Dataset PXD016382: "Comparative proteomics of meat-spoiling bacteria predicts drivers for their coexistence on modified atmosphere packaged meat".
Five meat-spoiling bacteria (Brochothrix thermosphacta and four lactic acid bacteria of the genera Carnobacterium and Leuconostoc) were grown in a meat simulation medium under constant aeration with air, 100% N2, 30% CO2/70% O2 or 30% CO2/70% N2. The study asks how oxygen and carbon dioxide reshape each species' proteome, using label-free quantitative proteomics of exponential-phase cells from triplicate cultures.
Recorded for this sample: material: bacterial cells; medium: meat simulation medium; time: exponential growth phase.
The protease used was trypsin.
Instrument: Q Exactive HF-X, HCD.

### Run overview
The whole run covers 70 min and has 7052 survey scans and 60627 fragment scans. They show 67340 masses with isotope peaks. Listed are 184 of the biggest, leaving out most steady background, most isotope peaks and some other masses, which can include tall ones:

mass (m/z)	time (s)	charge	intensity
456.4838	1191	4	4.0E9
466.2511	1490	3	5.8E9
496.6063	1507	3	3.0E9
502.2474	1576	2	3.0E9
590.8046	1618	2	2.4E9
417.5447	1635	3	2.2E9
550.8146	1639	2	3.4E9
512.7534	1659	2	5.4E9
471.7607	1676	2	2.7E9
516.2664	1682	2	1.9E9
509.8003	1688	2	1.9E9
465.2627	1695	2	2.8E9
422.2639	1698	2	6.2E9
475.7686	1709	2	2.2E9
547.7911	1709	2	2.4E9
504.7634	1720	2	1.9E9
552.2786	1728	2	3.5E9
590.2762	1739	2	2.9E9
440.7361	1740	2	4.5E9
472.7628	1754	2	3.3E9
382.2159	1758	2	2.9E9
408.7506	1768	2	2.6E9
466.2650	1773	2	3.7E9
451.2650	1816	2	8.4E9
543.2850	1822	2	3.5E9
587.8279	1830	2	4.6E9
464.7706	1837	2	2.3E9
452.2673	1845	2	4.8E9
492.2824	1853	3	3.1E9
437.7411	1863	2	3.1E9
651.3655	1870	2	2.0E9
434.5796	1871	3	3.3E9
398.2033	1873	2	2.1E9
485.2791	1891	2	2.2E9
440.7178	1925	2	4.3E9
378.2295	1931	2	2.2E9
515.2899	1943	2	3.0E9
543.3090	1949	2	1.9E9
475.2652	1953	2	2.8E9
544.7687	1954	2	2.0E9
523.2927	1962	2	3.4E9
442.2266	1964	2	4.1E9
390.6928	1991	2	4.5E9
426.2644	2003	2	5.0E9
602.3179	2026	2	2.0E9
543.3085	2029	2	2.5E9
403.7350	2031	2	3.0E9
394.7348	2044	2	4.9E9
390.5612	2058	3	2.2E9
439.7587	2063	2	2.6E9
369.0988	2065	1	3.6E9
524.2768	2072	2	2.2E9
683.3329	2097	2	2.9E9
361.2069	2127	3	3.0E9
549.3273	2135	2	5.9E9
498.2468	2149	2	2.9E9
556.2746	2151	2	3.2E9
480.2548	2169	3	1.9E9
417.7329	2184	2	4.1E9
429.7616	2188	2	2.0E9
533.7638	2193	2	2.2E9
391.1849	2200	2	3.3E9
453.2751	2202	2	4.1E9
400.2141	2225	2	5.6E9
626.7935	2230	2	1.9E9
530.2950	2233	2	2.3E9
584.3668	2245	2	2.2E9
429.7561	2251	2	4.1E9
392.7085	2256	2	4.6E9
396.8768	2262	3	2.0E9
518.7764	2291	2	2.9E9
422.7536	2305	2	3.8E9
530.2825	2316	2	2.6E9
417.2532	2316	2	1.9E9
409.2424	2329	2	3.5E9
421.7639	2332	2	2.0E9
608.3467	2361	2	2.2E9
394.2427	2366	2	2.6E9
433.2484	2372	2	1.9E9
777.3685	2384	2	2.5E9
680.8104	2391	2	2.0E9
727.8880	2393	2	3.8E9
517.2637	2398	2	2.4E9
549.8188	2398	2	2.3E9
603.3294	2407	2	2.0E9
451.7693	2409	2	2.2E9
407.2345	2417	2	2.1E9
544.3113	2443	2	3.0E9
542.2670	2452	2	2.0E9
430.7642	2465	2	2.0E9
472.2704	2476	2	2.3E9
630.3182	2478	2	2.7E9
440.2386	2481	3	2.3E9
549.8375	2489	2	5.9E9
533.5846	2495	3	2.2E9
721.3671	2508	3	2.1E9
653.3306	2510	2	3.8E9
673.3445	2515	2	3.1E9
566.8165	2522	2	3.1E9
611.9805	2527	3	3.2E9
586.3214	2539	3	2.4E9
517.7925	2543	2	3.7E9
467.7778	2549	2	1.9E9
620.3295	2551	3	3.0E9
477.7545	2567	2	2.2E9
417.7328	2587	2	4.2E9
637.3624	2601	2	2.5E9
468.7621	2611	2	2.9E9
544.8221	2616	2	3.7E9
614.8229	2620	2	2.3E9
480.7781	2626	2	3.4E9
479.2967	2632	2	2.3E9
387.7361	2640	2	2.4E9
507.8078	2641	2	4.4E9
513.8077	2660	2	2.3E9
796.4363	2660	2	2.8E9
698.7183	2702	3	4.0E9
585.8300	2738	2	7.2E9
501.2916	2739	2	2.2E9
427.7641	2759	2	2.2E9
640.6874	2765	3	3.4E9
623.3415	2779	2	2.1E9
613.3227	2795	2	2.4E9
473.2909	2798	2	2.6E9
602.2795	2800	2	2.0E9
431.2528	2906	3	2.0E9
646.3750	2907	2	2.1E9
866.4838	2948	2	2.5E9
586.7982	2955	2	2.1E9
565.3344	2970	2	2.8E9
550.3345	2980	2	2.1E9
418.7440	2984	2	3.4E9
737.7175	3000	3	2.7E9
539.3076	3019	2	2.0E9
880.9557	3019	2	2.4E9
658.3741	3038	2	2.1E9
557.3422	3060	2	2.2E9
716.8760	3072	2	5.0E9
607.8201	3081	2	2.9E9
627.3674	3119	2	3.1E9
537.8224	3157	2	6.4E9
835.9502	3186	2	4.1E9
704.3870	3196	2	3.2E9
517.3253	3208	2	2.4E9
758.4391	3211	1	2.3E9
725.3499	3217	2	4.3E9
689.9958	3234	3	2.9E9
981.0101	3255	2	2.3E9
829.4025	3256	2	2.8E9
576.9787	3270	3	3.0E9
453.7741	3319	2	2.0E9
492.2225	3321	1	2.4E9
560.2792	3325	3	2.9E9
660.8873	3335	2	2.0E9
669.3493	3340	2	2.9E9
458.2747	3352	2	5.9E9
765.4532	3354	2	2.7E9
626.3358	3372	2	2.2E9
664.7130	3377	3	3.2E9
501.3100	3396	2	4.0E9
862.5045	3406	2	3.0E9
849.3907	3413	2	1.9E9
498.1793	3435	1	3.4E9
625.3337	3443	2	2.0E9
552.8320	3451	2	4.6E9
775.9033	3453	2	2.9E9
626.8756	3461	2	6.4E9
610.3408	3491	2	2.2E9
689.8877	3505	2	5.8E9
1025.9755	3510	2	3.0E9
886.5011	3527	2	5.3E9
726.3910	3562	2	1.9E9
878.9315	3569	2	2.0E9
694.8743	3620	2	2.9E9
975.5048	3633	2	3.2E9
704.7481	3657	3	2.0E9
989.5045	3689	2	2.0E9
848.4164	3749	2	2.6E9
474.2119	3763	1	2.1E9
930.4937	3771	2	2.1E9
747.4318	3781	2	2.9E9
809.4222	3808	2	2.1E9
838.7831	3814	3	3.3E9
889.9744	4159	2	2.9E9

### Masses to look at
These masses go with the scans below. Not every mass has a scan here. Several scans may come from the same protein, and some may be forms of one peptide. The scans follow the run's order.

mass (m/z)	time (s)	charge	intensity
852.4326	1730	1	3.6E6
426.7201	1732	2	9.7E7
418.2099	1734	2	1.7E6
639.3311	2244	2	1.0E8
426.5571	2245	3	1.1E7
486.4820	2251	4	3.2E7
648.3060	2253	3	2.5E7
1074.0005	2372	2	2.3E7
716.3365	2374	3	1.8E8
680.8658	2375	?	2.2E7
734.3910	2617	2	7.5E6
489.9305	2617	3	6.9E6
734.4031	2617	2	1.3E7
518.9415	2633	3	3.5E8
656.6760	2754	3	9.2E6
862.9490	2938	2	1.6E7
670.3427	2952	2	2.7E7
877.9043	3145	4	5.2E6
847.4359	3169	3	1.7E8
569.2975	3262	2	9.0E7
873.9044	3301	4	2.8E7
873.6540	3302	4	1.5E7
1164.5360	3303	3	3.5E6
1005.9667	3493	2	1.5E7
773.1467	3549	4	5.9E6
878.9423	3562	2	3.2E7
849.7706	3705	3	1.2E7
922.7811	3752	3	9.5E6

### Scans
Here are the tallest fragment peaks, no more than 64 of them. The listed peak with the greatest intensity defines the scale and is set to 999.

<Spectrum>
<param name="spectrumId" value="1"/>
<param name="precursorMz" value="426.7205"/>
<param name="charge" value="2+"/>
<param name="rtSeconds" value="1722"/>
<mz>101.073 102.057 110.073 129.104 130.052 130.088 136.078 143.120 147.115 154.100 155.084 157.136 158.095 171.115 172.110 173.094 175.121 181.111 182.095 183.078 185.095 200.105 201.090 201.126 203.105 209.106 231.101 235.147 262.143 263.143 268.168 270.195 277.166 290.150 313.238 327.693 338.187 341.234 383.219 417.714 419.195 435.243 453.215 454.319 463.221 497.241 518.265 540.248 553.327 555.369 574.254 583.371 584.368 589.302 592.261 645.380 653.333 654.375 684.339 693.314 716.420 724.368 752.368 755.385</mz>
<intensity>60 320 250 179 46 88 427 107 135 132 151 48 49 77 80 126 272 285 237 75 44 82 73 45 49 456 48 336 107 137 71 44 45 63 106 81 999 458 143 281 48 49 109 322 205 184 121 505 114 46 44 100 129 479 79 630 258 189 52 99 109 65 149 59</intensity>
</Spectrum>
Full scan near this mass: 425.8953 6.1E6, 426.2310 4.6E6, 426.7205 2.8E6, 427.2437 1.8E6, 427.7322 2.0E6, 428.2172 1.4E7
Match: QAISDYR
Est. probability: 99%
Ions assigned:
175.121: y1
338.187: y2
453.215: y3
540.248: y4
653.333: y5
724.368: y6
200.105: b2
158.095: y1-NH3
182.095: b2-H2O
183.078: b2-NH3
497.241: b5-H2O
101.073: a1
172.110: a2
417.714: precursor-H2O 2+
136.078: Imm-Y
Probably co-isolated: RIAIETESNDK [z=3] - y1 147.115, y2 262.143, b2 270.195, b3 341.234, b4 454.319, y4 463.221, y5 592.261, y6 693.314

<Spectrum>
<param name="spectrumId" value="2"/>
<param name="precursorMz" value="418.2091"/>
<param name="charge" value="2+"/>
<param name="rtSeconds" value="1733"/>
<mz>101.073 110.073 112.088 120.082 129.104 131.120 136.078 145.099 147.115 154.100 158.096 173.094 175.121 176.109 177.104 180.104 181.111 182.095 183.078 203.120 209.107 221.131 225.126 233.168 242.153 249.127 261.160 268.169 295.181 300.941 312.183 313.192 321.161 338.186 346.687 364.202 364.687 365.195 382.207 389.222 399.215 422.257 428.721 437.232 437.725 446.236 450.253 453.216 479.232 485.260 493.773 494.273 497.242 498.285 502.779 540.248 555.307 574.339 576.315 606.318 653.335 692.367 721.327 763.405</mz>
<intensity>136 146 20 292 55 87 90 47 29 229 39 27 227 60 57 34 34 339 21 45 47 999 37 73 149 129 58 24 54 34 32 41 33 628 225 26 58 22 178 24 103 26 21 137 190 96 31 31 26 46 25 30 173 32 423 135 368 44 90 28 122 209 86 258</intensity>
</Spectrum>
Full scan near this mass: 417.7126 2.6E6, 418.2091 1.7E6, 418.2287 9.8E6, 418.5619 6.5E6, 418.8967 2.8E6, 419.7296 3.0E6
Against scan 1, the neutral mass is about 17.02 Da lighter. Shared peaks include that scan's y1, y2, y3, y4 and y5. Shifted by that mass: scan 1's b2 to 183.078.
Match: [-17.0265]-QAISDYR
Est. probability: 90%
Ions assigned:
175.121: y1
338.186: y2
453.216: y3
540.248: y4
653.335: y5
183.078: b2
158.096: y1-NH3
321.161: y2-NH3
268.169: a3
101.073: Imm-Q
112.088: Imm-R-NH3
136.078: Imm-Y
Probably co-isolated: TFLQAHGVSHR [z=3] - b2 249.127, y2 312.183, y3 399.215, y4 498.285, y5 555.307, y6 692.367, y7 763.405

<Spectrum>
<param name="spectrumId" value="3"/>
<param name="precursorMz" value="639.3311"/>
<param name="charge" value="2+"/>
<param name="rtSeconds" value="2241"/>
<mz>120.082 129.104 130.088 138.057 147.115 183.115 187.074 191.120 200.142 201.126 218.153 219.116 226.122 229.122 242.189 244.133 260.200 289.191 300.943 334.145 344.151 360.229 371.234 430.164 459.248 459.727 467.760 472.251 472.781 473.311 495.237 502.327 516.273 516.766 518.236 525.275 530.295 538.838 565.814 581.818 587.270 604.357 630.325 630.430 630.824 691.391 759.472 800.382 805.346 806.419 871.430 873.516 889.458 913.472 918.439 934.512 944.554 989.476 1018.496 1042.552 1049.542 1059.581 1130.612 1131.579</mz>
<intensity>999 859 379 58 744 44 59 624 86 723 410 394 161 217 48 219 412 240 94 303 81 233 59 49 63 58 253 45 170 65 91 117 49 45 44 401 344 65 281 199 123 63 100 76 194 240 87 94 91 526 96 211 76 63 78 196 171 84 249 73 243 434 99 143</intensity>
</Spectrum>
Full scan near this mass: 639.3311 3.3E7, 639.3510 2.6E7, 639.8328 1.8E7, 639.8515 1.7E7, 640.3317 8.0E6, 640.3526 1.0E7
Match: DLDKDSMIAAAK
Est. probability: 99%
Ions assigned:
147.115: y1
218.153: y2
289.191: y3
360.229: y4
473.311: y5
604.357: y6
691.391: y7
806.419: y8
934.512: y9
467.760: y9 2+
1049.542: y10
525.275: y10 2+
581.818: y11 2+
229.122: b2
344.151: b3
472.251: b4
587.270: b5
805.346: b7
918.439: b8
989.476: b9
495.237: b9 2+
129.104: y1-H2O
130.088: y1-NH3
200.142: y2-H2O
459.248: y9-NH3 2+
516.273: y10-H2O 2+
516.766: y10-NH3 2+
201.126: a2
630.325: precursor-H2O 2+
630.824: precursor-NH3 2+
244.133: int DK
Probably co-isolated: FADANEKLEIK [z=2] - b2 219.116, y2 260.200, b3 334.145, y4 502.327, y5 630.430, y6 759.472, y7 873.516, b8 889.458, y8 944.554, b9 1018.496, y9 1059.581, y10 1130.612, b10 1131.579

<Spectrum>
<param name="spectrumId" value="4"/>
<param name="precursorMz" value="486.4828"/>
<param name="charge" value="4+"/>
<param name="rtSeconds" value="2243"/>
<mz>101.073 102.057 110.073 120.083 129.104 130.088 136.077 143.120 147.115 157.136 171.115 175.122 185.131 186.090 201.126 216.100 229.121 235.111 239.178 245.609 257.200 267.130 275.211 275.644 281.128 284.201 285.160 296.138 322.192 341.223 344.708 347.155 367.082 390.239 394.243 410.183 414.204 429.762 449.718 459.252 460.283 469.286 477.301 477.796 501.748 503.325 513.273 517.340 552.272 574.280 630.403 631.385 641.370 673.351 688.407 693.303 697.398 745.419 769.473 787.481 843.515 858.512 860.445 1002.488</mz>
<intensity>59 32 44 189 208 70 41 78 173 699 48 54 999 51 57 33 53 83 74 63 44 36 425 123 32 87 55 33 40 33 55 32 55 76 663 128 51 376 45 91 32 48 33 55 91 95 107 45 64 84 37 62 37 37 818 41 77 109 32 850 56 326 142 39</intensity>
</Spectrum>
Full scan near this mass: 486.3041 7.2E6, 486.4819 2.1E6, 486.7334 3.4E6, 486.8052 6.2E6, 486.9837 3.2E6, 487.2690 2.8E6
Match: TGHNPADFTSQNVDHFR
Est. probability: 90%
Ions assigned:
175.122: y1
322.192: y2
459.252: y3
574.280: y4
673.351: y5
1002.488: y8
501.748: y8 2+
552.272: y9 2+
296.138: b3
410.183: b4
693.303: b7
347.155: b7 2+
449.718: y7-NH3 2+
245.609: b5-NH3 2+
281.128: b6-NH3 2+
101.073: Imm-Q
110.073: Imm-H
120.083: Imm-F

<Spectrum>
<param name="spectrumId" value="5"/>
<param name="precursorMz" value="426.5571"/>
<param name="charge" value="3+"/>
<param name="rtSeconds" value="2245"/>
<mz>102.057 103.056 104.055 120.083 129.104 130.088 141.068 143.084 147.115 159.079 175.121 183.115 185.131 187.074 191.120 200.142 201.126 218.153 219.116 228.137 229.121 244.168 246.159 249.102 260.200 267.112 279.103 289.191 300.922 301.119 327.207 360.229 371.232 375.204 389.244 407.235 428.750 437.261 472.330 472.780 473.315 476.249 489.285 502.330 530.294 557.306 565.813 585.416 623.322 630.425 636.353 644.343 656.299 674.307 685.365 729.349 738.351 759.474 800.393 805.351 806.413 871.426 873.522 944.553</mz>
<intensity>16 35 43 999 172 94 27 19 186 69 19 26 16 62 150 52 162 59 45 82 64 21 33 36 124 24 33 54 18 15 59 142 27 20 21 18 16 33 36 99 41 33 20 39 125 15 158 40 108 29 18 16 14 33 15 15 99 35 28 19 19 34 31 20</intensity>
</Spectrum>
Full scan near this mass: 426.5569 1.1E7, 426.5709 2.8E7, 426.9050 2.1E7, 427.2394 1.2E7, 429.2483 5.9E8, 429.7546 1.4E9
The same neutral mass as scan 3, in a different charge state and at about the same time. The peaks in common include scan 3's b2, b7, y1, y2, y3, y4, y5 and y8.
Match: DLDKDSMIAAAK
Est. probability: 99%
Ions assigned:
147.115: y1
218.153: y2
289.191: y3
360.229: y4
473.315: y5
806.413: y8
229.121: b2
674.307: b6
805.351: b7
129.104: y1-H2O
130.088: y1-NH3
200.142: y2-H2O
656.299: b6-H2O
201.126: a2
327.207: int IAAA
104.055: Imm-M
Probably co-isolated: FADANEKLEIK [z=3] - b2 219.116, y2 260.200, y3 389.244, y4 502.330, y5 630.425, y6 759.474, y8 944.553

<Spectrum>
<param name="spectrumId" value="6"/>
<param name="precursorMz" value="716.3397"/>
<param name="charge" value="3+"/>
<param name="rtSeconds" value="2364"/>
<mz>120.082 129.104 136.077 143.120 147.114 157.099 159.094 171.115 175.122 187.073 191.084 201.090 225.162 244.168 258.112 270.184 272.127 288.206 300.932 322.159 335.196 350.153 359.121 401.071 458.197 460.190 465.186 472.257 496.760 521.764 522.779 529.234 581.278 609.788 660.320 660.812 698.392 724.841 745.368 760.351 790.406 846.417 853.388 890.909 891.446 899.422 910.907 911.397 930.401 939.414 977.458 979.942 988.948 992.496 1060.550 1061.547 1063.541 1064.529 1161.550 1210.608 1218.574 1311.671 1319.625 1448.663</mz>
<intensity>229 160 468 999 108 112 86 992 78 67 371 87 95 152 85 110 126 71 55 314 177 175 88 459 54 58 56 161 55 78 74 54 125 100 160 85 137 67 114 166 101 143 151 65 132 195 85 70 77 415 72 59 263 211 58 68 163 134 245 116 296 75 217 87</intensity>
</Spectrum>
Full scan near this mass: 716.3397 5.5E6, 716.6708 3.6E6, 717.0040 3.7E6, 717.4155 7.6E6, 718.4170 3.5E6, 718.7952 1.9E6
Match: YWDENQTFATTDDTSKPK
Est. probability: 90%
Ions assigned:
147.114: y1
244.168: y2
790.406: y7
891.446: y8
992.496: y9
496.760: y9 2+
1063.541: y10
1210.608: y11
1311.671: y12
899.422: y16 2+
350.153: b2
465.186: b3
129.104: y1-H2O
890.909: y16-NH3 2+
322.159: a2
359.121: int DEN
120.082: Imm-F
136.077: Imm-Y
159.094: Imm-W

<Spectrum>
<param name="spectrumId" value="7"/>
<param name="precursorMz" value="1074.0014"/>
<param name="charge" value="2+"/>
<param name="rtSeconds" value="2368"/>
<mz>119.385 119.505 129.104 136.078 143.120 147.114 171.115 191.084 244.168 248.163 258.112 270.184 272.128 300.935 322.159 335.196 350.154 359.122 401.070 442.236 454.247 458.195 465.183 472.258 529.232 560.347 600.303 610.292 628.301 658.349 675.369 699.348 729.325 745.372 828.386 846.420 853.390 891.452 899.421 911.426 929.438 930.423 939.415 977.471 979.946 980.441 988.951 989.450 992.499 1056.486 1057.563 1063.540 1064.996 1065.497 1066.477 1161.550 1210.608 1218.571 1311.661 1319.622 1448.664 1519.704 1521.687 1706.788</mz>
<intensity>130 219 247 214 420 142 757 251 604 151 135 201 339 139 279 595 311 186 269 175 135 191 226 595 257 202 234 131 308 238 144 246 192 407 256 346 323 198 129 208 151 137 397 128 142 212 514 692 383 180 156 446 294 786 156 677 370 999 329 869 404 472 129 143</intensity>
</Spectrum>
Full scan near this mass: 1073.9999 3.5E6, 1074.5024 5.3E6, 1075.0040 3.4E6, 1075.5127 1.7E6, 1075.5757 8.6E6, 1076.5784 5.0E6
The same neutral mass as scan 6, in a different charge state and at about the same time. Shared peaks include that scan's y1, y2, y8, y9, y10, y11, y12 and y16 2+.
Match: YWDENQTFATTDDTSKPK
Est. probability: 99%
Ions assigned:
147.114: y1
244.168: y2
560.347: y5
675.369: y6
891.452: y8
992.499: y9
1063.540: y10
1210.608: y11
1311.661: y12
899.421: y16 2+
350.154: b2
465.183: b3
129.104: y1-H2O
658.349: y6-NH3
322.159: a2
1064.996: precursor-H2O 2+
359.122: int DEN
136.078: Imm-Y

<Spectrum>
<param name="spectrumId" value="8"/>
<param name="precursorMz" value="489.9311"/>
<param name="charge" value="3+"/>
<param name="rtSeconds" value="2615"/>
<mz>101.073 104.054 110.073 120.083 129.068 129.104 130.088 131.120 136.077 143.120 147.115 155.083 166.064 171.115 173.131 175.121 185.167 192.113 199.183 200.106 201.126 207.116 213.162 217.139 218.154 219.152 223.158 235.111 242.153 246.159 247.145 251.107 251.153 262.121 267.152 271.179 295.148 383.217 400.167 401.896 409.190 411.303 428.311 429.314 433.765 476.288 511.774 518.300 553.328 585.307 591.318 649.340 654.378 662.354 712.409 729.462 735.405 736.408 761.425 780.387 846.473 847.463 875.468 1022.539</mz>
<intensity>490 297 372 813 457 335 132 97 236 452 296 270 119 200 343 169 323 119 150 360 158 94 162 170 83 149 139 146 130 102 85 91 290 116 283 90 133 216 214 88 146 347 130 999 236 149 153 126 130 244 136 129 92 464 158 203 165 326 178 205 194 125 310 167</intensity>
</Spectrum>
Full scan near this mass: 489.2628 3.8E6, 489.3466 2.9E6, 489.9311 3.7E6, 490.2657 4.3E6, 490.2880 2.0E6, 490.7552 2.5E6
Match: GAAVFFNVADSNKK
Est. probability: 99%
Ions assigned:
147.115: y1
476.288: y4
591.318: y5
662.354: y6
761.425: y7
875.468: y8
1022.539: y9
511.774: y9 2+
585.307: y10 2+
129.068: b2
200.106: b3
129.104: y1-H2O
130.088: y1-NH3
101.073: a2
242.153: int AAV
409.190: int FFN
120.083: Imm-F

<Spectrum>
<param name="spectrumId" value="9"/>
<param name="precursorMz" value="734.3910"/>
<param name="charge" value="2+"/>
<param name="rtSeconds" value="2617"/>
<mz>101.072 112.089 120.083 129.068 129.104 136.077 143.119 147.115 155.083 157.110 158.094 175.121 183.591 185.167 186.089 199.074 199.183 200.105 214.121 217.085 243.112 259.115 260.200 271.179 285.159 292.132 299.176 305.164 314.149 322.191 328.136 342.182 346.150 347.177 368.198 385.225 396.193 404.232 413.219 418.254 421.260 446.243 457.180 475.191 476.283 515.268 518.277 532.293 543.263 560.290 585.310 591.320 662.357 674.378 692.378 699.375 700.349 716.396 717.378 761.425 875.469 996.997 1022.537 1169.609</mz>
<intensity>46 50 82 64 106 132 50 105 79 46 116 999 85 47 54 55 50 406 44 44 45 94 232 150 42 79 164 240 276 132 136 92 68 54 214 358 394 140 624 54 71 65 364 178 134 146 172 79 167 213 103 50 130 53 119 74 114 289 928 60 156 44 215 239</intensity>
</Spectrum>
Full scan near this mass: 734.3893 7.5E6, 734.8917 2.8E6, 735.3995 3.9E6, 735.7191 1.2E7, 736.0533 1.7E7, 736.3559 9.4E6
The same neutral mass as scan 8, at another charge and at about the same time. The peaks in common include that scan's y1, y4, y5, y6, y7, y8, y9 and y10 2+.
Match: GAAVFFNVADSNKK
Est. probability: 99%
Ions assigned:
147.115: y1
476.283: y4
591.320: y5
662.357: y6
761.425: y7
875.469: y8
1022.537: y9
1169.609: y10
585.310: y10 2+
129.068: b2
200.105: b3
299.176: b4
446.243: b5
129.104: y1-H2O
101.072: a2
271.179: a4
120.083: Imm-F

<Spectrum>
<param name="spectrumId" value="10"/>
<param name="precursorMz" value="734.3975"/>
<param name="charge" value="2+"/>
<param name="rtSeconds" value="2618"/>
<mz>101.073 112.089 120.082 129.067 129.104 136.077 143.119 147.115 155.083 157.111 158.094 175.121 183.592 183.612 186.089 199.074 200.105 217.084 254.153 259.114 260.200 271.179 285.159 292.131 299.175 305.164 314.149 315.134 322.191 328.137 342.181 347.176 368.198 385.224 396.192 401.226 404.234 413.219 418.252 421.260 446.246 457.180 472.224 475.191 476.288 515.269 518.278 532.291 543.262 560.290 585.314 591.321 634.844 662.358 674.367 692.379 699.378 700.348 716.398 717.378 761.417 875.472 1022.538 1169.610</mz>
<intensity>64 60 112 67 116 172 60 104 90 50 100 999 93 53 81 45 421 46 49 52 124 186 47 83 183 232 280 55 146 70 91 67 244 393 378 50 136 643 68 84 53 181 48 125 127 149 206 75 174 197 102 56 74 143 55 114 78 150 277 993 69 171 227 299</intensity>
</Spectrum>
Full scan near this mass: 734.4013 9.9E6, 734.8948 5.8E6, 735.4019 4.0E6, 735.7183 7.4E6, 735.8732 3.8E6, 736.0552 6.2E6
The same neutral mass as scan 8, at another charge and at about the same time. Recurring here: that scan's y1, y4, y5, y6, y7, y8, y9 and y10 2+.
Match: GAAVFFNVADSNKK
Est. probability: 90%
Ions assigned:
147.115: y1
476.288: y4
591.321: y5
662.358: y6
761.417: y7
875.472: y8
1022.538: y9
1169.610: y10
585.314: y10 2+
634.844: y11 2+
129.067: b2
200.105: b3
299.175: b4
446.246: b5
129.104: y1-H2O
101.073: a2
271.179: a4
418.252: a5
285.159: int NVA
120.082: Imm-F

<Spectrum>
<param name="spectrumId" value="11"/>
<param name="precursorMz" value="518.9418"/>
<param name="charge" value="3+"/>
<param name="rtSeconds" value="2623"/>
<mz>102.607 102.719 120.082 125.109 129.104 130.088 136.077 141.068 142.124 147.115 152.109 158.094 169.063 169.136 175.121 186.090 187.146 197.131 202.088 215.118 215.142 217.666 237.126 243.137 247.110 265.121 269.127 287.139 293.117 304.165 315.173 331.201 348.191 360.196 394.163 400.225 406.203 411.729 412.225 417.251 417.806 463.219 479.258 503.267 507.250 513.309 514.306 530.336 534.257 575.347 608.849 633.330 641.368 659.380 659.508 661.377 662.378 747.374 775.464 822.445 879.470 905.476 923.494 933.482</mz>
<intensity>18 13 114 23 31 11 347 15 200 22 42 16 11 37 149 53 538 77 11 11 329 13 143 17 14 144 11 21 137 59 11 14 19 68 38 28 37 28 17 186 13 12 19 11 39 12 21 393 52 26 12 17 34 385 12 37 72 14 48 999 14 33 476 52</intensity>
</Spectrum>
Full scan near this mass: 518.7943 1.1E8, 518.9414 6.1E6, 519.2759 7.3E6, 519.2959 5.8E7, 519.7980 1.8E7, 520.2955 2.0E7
Match: SKGAAVFFNVADSNK
Est. probability: 90%
Ions assigned:
147.115: y1
348.191: y3
463.219: y4
534.257: y5
633.330: y6
747.374: y7
514.306: b6
661.377: b7
129.104: y1-H2O
130.088: y1-NH3
905.476: b9-NH3
120.082: Imm-F

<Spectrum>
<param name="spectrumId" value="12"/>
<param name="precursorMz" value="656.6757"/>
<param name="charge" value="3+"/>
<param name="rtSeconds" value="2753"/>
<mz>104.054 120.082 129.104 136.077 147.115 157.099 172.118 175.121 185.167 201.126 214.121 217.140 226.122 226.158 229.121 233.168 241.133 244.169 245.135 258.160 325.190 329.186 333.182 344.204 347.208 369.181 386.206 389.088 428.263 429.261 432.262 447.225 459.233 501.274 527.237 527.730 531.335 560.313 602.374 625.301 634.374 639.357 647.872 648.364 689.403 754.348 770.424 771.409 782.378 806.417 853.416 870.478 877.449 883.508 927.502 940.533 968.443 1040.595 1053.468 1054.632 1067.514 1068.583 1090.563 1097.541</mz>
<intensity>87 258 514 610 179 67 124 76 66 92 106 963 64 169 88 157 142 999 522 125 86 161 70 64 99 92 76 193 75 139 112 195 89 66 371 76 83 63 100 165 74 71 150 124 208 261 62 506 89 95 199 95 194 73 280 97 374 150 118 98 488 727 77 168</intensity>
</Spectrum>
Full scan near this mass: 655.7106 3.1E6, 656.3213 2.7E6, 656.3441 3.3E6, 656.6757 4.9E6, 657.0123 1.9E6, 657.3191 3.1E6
Match: DKTGVFTGAYGVNPINGEK as its M+1 isotope
Est. probability: 99%
Ions assigned:
147.115: y1
333.182: y3
447.225: y4
560.313: y5
329.186: y6 2+
771.409: y7
386.206: y7 2+
870.478: y8
927.502: y9
1090.563: y10
501.274: b5
806.417: b8
877.449: b9
1097.541: b11
129.104: y1-H2O
639.357: y6-H2O
226.122: b2-H2O
325.190: int NPI
120.082: Imm-F
136.077: Imm-Y

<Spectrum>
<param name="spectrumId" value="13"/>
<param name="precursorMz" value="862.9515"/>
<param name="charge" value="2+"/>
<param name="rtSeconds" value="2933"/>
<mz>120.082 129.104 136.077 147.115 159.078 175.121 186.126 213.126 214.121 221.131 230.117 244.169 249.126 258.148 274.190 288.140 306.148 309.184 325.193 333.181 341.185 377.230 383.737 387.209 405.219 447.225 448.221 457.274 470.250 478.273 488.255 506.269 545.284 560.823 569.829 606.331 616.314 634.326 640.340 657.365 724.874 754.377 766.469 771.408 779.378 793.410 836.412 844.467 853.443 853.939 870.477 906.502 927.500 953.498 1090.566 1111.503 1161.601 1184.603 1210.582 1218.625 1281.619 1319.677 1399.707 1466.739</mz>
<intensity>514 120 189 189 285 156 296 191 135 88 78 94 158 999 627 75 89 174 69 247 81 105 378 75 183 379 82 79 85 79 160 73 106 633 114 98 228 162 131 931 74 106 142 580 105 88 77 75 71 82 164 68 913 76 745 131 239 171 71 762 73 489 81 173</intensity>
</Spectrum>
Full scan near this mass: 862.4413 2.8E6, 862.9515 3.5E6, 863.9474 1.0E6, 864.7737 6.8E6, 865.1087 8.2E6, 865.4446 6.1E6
Match: TGVFTGAYGVNPINGEK as its M+1 isotope
Est. probability: 99%
Ions assigned:
147.115: y1
333.181: y3
447.225: y4
657.365: y6
771.408: y7
870.477: y8
927.500: y9
1090.566: y10
1161.601: y11
1218.625: y12
1319.677: y13
1466.739: y14
159.078: b2
258.148: b3
405.219: b4
506.269: b5
634.326: b7
129.104: y1-H2O
640.340: y6-NH3
754.377: y7-NH3
724.874: y14-H2O 2+
387.209: b4-H2O
488.255: b5-H2O
545.284: b6-H2O
616.314: b7-H2O
779.378: b8-H2O
478.273: a5
606.331: a7
853.443: precursor-H2O 2+
853.939: precursor-NH3 2+
186.126: int VN-CO
214.121: int VN
221.131: int FT-CO
230.117: int TGA
249.126: int FT
288.140: int FTG-H2O
306.148: int FTG
325.193: int NPI
120.082: Imm-F
136.077: Imm-Y

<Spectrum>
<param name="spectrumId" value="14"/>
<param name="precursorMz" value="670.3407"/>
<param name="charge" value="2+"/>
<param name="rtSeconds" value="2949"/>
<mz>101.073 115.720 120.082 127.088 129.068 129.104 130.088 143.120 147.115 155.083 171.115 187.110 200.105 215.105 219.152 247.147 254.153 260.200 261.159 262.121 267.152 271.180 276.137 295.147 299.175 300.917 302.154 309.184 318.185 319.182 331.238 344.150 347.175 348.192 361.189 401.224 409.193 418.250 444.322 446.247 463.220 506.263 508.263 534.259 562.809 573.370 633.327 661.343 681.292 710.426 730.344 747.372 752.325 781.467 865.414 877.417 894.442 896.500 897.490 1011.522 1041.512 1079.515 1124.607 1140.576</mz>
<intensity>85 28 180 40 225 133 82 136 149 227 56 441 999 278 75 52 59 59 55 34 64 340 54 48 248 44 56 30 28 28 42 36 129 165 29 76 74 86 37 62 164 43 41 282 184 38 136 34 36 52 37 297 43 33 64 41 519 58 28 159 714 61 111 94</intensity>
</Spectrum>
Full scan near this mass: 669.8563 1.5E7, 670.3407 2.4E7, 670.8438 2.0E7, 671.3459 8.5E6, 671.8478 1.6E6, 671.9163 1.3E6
Against scan 9, the neutral mass is about 128.10 Da lighter. The peaks in common include that scan's b2, b3, b4, b5 and y1. Moved by the same mass: scan 9's y4 to 348.192 (y3 here), y5 to 463.220 (y4 here), y6 to 534.259 (y5 here), y7 to 633.327 (y6 here), y8 to 747.372 (y7 here).
Match: GAAVFFNVADSNK
Est. probability: 90%
Ions assigned:
147.115: y1
261.159: y2
348.192: y3
463.220: y4
534.259: y5
633.327: y6
747.372: y7
894.442: y8
1041.512: y9
1140.576: y10
129.068: b2
200.105: b3
299.175: b4
446.247: b5
129.104: y1-H2O
130.088: y1-NH3
730.344: y7-NH3
877.417: y8-NH3
101.073: a2
271.180: a4
418.250: a5
661.343: precursor-H2O 2+
143.120: int AV-CO
171.115: int AV
219.152: int VF-CO
247.147: int VF
262.121: int FN
267.152: int FF-CO
295.147: int FF
318.185: int AVF
361.189: int FNV
409.193: int FFN
508.263: int VFFN
120.082: Imm-F
Probably co-isolated: DVLDDAHELALK [z=2] - b2 215.105, y2 260.200, y3 331.238, y4 444.322, y5 573.370, y6 710.426, y7 781.467, y9 1011.522, b10 1079.515, y10 1124.607

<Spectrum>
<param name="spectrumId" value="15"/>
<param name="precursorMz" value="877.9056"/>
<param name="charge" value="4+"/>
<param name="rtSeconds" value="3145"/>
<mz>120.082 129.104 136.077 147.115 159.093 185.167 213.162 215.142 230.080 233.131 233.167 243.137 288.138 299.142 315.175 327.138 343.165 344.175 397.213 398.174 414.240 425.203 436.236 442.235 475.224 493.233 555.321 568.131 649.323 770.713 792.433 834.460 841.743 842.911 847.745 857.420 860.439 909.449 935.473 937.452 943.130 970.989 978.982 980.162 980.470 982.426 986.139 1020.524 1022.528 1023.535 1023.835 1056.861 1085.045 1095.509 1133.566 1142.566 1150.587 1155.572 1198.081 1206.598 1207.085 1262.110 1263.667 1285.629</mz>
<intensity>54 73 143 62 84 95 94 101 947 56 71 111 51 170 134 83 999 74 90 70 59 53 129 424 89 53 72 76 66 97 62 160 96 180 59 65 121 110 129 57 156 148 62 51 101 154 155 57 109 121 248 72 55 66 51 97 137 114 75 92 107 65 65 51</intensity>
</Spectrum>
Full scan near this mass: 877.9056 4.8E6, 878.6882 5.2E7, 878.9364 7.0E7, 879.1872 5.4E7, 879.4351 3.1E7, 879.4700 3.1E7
Match: unknown

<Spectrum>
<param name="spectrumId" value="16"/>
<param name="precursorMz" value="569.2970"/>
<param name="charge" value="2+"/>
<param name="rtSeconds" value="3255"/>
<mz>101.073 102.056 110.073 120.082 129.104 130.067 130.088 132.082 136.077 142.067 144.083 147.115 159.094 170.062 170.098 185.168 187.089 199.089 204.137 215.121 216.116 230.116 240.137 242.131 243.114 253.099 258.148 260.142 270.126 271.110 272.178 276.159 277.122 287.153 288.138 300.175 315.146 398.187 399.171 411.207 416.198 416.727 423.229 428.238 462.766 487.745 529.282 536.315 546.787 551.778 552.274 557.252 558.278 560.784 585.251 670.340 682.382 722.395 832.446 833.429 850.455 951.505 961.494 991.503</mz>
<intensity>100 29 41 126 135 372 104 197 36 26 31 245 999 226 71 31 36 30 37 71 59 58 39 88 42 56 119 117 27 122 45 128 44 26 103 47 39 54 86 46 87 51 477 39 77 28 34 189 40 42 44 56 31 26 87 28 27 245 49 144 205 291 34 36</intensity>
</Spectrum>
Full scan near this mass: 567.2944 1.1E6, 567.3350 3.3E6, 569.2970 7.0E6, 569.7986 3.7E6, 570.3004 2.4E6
Match: WTQWIFEK
Est. probability: 99%
Ions assigned:
147.115: y1
276.159: y2
423.229: y3
536.315: y4
722.395: y5
850.455: y6
951.505: y7
288.138: b2
416.198: b3
129.104: y1-H2O
130.088: y1-NH3
258.148: y2-H2O
832.446: y6-H2O
833.429: y6-NH3
416.727: y6-H2O 2+
270.126: b2-H2O
398.187: b3-H2O
399.171: b3-NH3
585.251: b4-NH3
260.142: a2
560.784: precursor-NH3 2+
230.116: int TQ
272.178: int WI-CO
277.122: int FE
300.175: int WI
428.238: int QWI
529.282: int TQWI
101.073: Imm-Q
102.056: Imm-E
120.082: Imm-F
159.094: Imm-W

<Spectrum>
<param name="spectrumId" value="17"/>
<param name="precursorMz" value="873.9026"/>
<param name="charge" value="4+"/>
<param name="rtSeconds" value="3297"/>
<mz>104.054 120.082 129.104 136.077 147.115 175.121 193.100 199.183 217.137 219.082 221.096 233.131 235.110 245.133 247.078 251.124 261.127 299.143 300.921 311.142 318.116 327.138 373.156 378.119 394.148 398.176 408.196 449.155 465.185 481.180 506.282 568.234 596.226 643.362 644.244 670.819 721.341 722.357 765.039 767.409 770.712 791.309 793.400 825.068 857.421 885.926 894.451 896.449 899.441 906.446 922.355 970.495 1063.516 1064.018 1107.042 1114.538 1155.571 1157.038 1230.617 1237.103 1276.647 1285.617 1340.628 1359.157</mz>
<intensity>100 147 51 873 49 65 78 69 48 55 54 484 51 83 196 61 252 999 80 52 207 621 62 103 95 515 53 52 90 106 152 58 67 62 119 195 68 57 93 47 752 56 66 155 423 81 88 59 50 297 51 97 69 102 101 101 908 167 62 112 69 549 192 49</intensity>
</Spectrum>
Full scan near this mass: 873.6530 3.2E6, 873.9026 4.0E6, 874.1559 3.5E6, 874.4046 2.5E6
Match: YYAMDMFPYPSGQGLHVGHPEGYTATDIMSR as its M+1 isotope
Est. probability: 99%
Ions assigned:
175.121: y1
506.282: y4
722.357: y6
793.400: y7
894.451: y8
1114.538: y10
1340.628: y12
670.819: y12 2+
885.926: y16 2+
1063.516: y20 2+
1107.042: y21 2+
1155.571: y22 2+
770.712: y22 3+
1237.103: y23 2+
825.068: y23 3+
1285.617: y24 2+
857.421: y24 3+
1359.157: y25 2+
906.446: y25 3+
327.138: b2
398.176: b3
644.244: b5
922.355: b7
245.133: y4-NH3 2+
299.143: a2
193.100: int GY-CO
219.082: int MS
221.096: int GY
233.131: int PY-CO
235.110: int YA
247.078: int MD
261.127: int PY
318.116: int AMD
378.119: int MDM
394.148: int DMF
408.196: int FPY
449.155: int AMDM
481.180: int YAMD
104.054: Imm-M
120.082: Imm-F
136.077: Imm-Y
1064.018: y20 2+ iso1

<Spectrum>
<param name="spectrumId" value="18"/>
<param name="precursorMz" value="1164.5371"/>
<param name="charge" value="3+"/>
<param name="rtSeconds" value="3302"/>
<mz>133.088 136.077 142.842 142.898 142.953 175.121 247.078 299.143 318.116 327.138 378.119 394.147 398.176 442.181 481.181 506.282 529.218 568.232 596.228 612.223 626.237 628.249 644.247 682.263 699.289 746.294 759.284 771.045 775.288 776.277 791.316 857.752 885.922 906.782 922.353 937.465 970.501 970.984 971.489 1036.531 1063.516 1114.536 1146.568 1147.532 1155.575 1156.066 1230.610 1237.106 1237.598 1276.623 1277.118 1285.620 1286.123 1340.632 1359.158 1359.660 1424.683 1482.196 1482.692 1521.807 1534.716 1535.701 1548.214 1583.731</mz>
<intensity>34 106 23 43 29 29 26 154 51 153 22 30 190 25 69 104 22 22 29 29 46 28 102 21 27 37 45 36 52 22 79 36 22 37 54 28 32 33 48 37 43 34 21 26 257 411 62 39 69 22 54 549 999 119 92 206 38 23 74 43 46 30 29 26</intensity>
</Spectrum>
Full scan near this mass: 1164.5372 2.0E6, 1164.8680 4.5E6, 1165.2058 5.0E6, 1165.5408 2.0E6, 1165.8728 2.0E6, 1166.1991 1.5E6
Match: YYAMDMFPYPSGQGLHVGHPEGYTATDIMSR
Est. probability: 99%
Ions assigned:
175.121: y1
506.282: y4
1114.536: y10
1340.632: y12
1534.716: y14
885.922: y16 2+
970.984: y18 2+
1063.516: y20 2+
1155.575: y22 2+
1237.106: y23 2+
1285.620: y24 2+
1359.158: y25 2+
1424.683: y26 2+
1482.196: y27 2+
327.138: b2
398.176: b3
529.218: b4
644.247: b5
775.288: b6
922.353: b7
1146.568: y22-H2O 2+
1276.623: y24-H2O 2+
1277.118: y24-NH3 2+
626.237: b5-H2O
299.143: a2
318.116: int AMD
378.119: int MDM
394.147: int DMF
481.181: int YAMD
136.077: Imm-Y
971.489: y18 2+ iso1
1237.598: y23 2+ iso1
1286.123: y24 2+ iso1
1359.660: y25 2+ iso1
1482.692: y27 2+ iso1

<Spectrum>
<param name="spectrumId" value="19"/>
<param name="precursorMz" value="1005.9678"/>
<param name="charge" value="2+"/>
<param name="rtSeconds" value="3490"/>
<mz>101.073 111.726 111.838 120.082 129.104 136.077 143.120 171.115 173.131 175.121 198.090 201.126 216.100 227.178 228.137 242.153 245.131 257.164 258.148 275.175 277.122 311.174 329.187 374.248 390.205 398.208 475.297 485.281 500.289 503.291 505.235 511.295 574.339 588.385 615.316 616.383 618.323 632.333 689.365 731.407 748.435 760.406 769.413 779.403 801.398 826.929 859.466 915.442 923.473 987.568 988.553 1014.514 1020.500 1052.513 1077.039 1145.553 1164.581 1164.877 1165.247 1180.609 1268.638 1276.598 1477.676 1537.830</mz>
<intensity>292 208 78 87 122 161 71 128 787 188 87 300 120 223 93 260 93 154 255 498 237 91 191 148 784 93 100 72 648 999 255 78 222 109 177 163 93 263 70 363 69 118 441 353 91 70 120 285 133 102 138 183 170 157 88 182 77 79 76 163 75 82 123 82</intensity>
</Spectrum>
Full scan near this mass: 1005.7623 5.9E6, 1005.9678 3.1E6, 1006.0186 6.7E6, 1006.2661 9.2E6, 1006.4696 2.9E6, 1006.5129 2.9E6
Match: GLAYESNMMVNWDPIDR
Est. probability: 99%
Ions assigned:
175.121: y1
500.289: y4
615.316: y5
801.398: y6
915.442: y7
1014.514: y8
1145.553: y9
1276.598: y10
1477.676: y12
171.115: b2
242.153: b3
143.120: a2
136.077: Imm-Y
Probably co-isolated: TVQSLLNYQGAGHNAAIQIGSQDDPFIKEYADAIGASR [z=4] - b2 201.126, b3 329.187, y6 574.339, y7 689.365, y8 760.406, y9 923.473, y10 1052.513, y11 1180.609, y14 1537.830

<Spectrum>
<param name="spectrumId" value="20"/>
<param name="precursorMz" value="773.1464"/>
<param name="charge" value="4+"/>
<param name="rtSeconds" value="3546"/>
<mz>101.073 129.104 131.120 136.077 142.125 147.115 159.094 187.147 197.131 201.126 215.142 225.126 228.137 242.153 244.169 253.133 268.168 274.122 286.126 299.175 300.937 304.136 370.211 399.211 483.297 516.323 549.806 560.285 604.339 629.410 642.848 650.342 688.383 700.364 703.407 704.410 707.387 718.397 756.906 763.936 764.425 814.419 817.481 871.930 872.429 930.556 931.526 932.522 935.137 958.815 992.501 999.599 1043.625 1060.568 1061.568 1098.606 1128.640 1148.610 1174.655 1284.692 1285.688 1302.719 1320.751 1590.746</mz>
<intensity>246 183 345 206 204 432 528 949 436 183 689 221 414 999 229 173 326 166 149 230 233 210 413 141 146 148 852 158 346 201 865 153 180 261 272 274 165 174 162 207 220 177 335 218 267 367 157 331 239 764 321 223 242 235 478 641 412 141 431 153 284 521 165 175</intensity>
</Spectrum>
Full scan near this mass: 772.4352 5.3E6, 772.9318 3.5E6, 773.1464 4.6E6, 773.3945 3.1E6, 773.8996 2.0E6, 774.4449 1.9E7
Match: ITAYADRLVDDLDDLDWPEAIKEQQR as its M+1 isotope
Est. probability: 90%
Ions assigned:
560.285: y4
688.383: y5
1098.606: y9
549.806: y9 2+
1284.692: y10
642.848: y10 2+
700.364: y11 2+
756.906: y12 2+
814.419: y13 2+
871.930: y14 2+
935.137: y23 3+
958.815: y24 3+
992.501: y25 3+
215.142: b2
197.131: b2-H2O
268.168: b3-H2O
187.147: a2
101.073: Imm-Q
136.077: Imm-Y
159.094: Imm-W
872.429: y14 2+ iso1
1285.688: y10 iso1

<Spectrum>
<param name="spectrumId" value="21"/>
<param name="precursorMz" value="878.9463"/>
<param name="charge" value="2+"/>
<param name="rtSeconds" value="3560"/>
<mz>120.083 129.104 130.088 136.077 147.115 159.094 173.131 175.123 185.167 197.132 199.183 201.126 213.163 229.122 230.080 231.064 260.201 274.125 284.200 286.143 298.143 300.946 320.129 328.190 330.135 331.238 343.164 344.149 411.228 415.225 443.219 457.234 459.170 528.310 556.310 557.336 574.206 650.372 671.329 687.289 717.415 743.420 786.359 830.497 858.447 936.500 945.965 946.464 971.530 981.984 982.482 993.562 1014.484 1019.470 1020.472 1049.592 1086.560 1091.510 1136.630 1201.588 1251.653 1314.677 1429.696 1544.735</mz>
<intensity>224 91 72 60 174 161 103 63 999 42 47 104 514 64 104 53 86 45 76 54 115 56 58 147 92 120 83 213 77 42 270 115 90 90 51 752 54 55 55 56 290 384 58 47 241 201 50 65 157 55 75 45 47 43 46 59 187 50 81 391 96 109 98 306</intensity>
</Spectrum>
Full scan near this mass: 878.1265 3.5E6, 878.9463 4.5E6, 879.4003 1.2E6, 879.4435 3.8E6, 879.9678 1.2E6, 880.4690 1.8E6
Match: LVDDLDDLDWPEAIK
Est. probability: 99%
Ions assigned:
147.115: y1
260.201: y2
331.238: y3
557.336: y5
743.420: y6
858.447: y7
971.530: y8
1086.560: y9
1201.588: y10
1314.677: y11
1429.696: y12
1544.735: y13
213.163: b2
328.190: b3
443.219: b4
556.310: b5
671.329: b6
786.359: b7
1014.484: b9
129.104: y1-H2O
130.088: y1-NH3
185.167: a2
415.225: a4
528.310: a5
201.126: int DL-CO
229.122: int DL
231.064: int DD
298.143: int PEA
330.135: int VDD
344.149: int DDL
411.228: int PEAI
457.234: int LDDL
159.094: Imm-W
Probably co-isolated: DGFWDSLGSQAAYIAR [z=2] - y1 175.123, b3 320.129, y9 936.500, y10 1049.592, y12 1251.653

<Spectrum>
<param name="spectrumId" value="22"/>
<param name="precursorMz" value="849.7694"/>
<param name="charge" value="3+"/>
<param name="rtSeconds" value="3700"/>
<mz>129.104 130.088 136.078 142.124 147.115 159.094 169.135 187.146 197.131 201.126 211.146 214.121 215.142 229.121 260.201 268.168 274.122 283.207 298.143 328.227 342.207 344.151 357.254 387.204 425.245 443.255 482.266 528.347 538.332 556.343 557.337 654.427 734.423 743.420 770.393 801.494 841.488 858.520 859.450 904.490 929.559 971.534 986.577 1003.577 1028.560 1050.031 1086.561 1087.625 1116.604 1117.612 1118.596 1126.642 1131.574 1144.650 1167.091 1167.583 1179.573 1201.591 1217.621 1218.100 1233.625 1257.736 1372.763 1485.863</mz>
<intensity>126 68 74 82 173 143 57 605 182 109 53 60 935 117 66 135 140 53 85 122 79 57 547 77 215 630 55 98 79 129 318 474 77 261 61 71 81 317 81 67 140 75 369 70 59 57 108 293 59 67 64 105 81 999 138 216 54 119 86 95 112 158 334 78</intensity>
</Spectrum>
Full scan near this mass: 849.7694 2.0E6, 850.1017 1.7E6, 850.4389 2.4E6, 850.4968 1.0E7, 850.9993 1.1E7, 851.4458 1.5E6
Against scan 21, this peptide measures about 790.41 Da heavier. Shared peaks include that scan's y1, y2, y5, y6, y8, y9 and y10. Moved by the same mass: scan 21's b2 to 1003.577 (b9 here), b3 to 1118.596 (b10 here), b4 to 1233.625 (b11 here).
Match: ITAYADRLVDDLDDLDWPEAIK
Est. probability: 99%
Ions assigned:
147.115: y1
260.201: y2
557.337: y5
743.420: y6
971.534: y8
1086.561: y9
1201.591: y10
1050.031: y18 2+
1131.574: y19 2+
1167.091: y20 2+
1217.621: y21 2+
215.142: b2
1003.577: b9
1118.596: b10
1233.625: b11
129.104: y1-H2O
130.088: y1-NH3
443.255: y4-NH3
197.131: b2-H2O
268.168: b3-H2O
387.204: b7-H2O 2+
187.146: a2
201.126: int DL-CO
229.121: int DL
298.143: int PEA
344.151: int DDL
136.078: Imm-Y
159.094: Imm-W
1167.583: y20 2+ iso1
Probably co-isolated: TLIDIGTGAGFPSLPLK [z=2] - b3 328.227, y3 357.254, b5 556.343, y6 654.427, y7 801.494, y8 858.520, y9 929.559, y10 986.577, y11 1087.625, y12 1144.650, y13 1257.736, y14 1372.763

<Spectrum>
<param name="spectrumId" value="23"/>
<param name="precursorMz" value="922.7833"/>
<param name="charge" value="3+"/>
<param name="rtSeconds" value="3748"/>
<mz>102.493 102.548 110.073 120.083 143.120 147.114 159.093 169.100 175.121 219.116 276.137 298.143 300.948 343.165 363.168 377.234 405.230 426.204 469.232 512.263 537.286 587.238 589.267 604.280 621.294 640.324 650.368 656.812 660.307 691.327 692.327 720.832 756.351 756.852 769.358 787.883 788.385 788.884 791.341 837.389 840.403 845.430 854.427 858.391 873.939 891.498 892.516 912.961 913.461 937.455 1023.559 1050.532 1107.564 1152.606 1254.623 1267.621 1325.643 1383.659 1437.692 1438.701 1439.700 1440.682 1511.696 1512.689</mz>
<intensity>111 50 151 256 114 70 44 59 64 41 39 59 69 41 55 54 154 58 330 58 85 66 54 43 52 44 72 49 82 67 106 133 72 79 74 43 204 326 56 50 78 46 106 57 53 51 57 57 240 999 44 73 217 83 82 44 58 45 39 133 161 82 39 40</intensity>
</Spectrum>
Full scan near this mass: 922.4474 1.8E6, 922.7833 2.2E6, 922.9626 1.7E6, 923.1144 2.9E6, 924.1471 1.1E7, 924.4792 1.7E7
Match: AN[+0.9840]GFNVLHPMGWDAFGLPAEQYAMK as its M+1 isotope
Est. probability: 80%
Also possible: ANGFN[+0.9840]VLHPMGWDAFGLPAEQYAMK as its M+1 isotope - 10%
Ions assigned for the first candidate:
147.114: y1
512.263: y4
640.324: y5
769.358: y6
840.403: y7
937.455: y8
469.232: y8 2+
1050.532: y9
1107.564: y10
1254.623: y11
1440.682: y13
604.280: b6
854.427: b8
1325.643: b12
720.832: b13 2+
1511.696: b14
756.351: b14 2+
858.391: b16 2+
837.389: b8-NH3
169.100: int PA
219.116: int AF
276.137: int AFG
298.143: int PAE
363.168: int QYA
426.204: int PAEQ
587.238: int PMGWD
589.267: int PAEQY
660.307: int PAEQYA
110.073: Imm-H
120.083: Imm-F
159.093: Imm-W
756.852: b14 2+ iso1
1512.689: b14 iso1

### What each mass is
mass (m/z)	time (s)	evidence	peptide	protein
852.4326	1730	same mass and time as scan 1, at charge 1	QAISDYR	leuS
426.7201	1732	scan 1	QAISDYR	leuS
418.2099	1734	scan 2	[-17.0265]-QAISDYR	leuS
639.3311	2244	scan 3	DLDKDSMIAAAK	a variant or close relative of leuS
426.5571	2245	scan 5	DLDKDSMIAAAK	a variant or close relative of leuS
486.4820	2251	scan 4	TGHNPADFTSQNVDHFR	leuS
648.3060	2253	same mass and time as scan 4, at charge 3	TGHNPADFTSQNVDHFR	leuS
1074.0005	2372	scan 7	YWDENQTFATTDDTSKPK	leuS
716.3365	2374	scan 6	YWDENQTFATTDDTSKPK	leuS
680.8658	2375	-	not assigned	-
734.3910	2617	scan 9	GAAVFFNVADSNKK	leuS
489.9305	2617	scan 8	GAAVFFNVADSNKK	leuS
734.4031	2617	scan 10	GAAVFFNVADSNKK	leuS
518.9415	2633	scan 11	SKGAAVFFNVADSNK	leuS
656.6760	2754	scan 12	DKTGVFTGAYGVNPINGEK as its M+1 isotope	leuS
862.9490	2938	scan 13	TGVFTGAYGVNPINGEK as its M+1 isotope	leuS
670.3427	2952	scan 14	GAAVFFNVADSNK	leuS
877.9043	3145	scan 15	not assigned	-
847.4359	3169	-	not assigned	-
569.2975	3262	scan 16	WTQWIFEK	leuS
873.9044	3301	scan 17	YYAMDMFPYPSGQGLHVGHPEGYTATDIMSR as its M+1 isotope	leuS
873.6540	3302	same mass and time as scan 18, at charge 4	YYAMDMFPYPSGQGLHVGHPEGYTATDIMSR	leuS
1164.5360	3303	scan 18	YYAMDMFPYPSGQGLHVGHPEGYTATDIMSR	leuS
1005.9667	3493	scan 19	GLAYESNMMVNWDPIDR	leuS
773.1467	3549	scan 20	ITAYADRLVDDLDDLDWPEAIKEQQR as its M+1 isotope	leuS
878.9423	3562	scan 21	LVDDLDDLDWPEAIK	leuS
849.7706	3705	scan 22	ITAYADRLVDDLDDLDWPEAIK	leuS
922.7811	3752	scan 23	AN[+0.9840]GFNVLHPMGWDAFGLPAEQYAMK as its M+1 isotope (uncertain)	leuS

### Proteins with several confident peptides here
- Scans 1, 2, 3, 4, 5, 6, 7, 8, 9, 10, 11, 12, 13, 14, 16, 17, 18, 19, 20, 21, 22 and 23: 16 peptides of Leucine--tRNA ligase (leuS, A0AB35FZN8) or of its close relatives.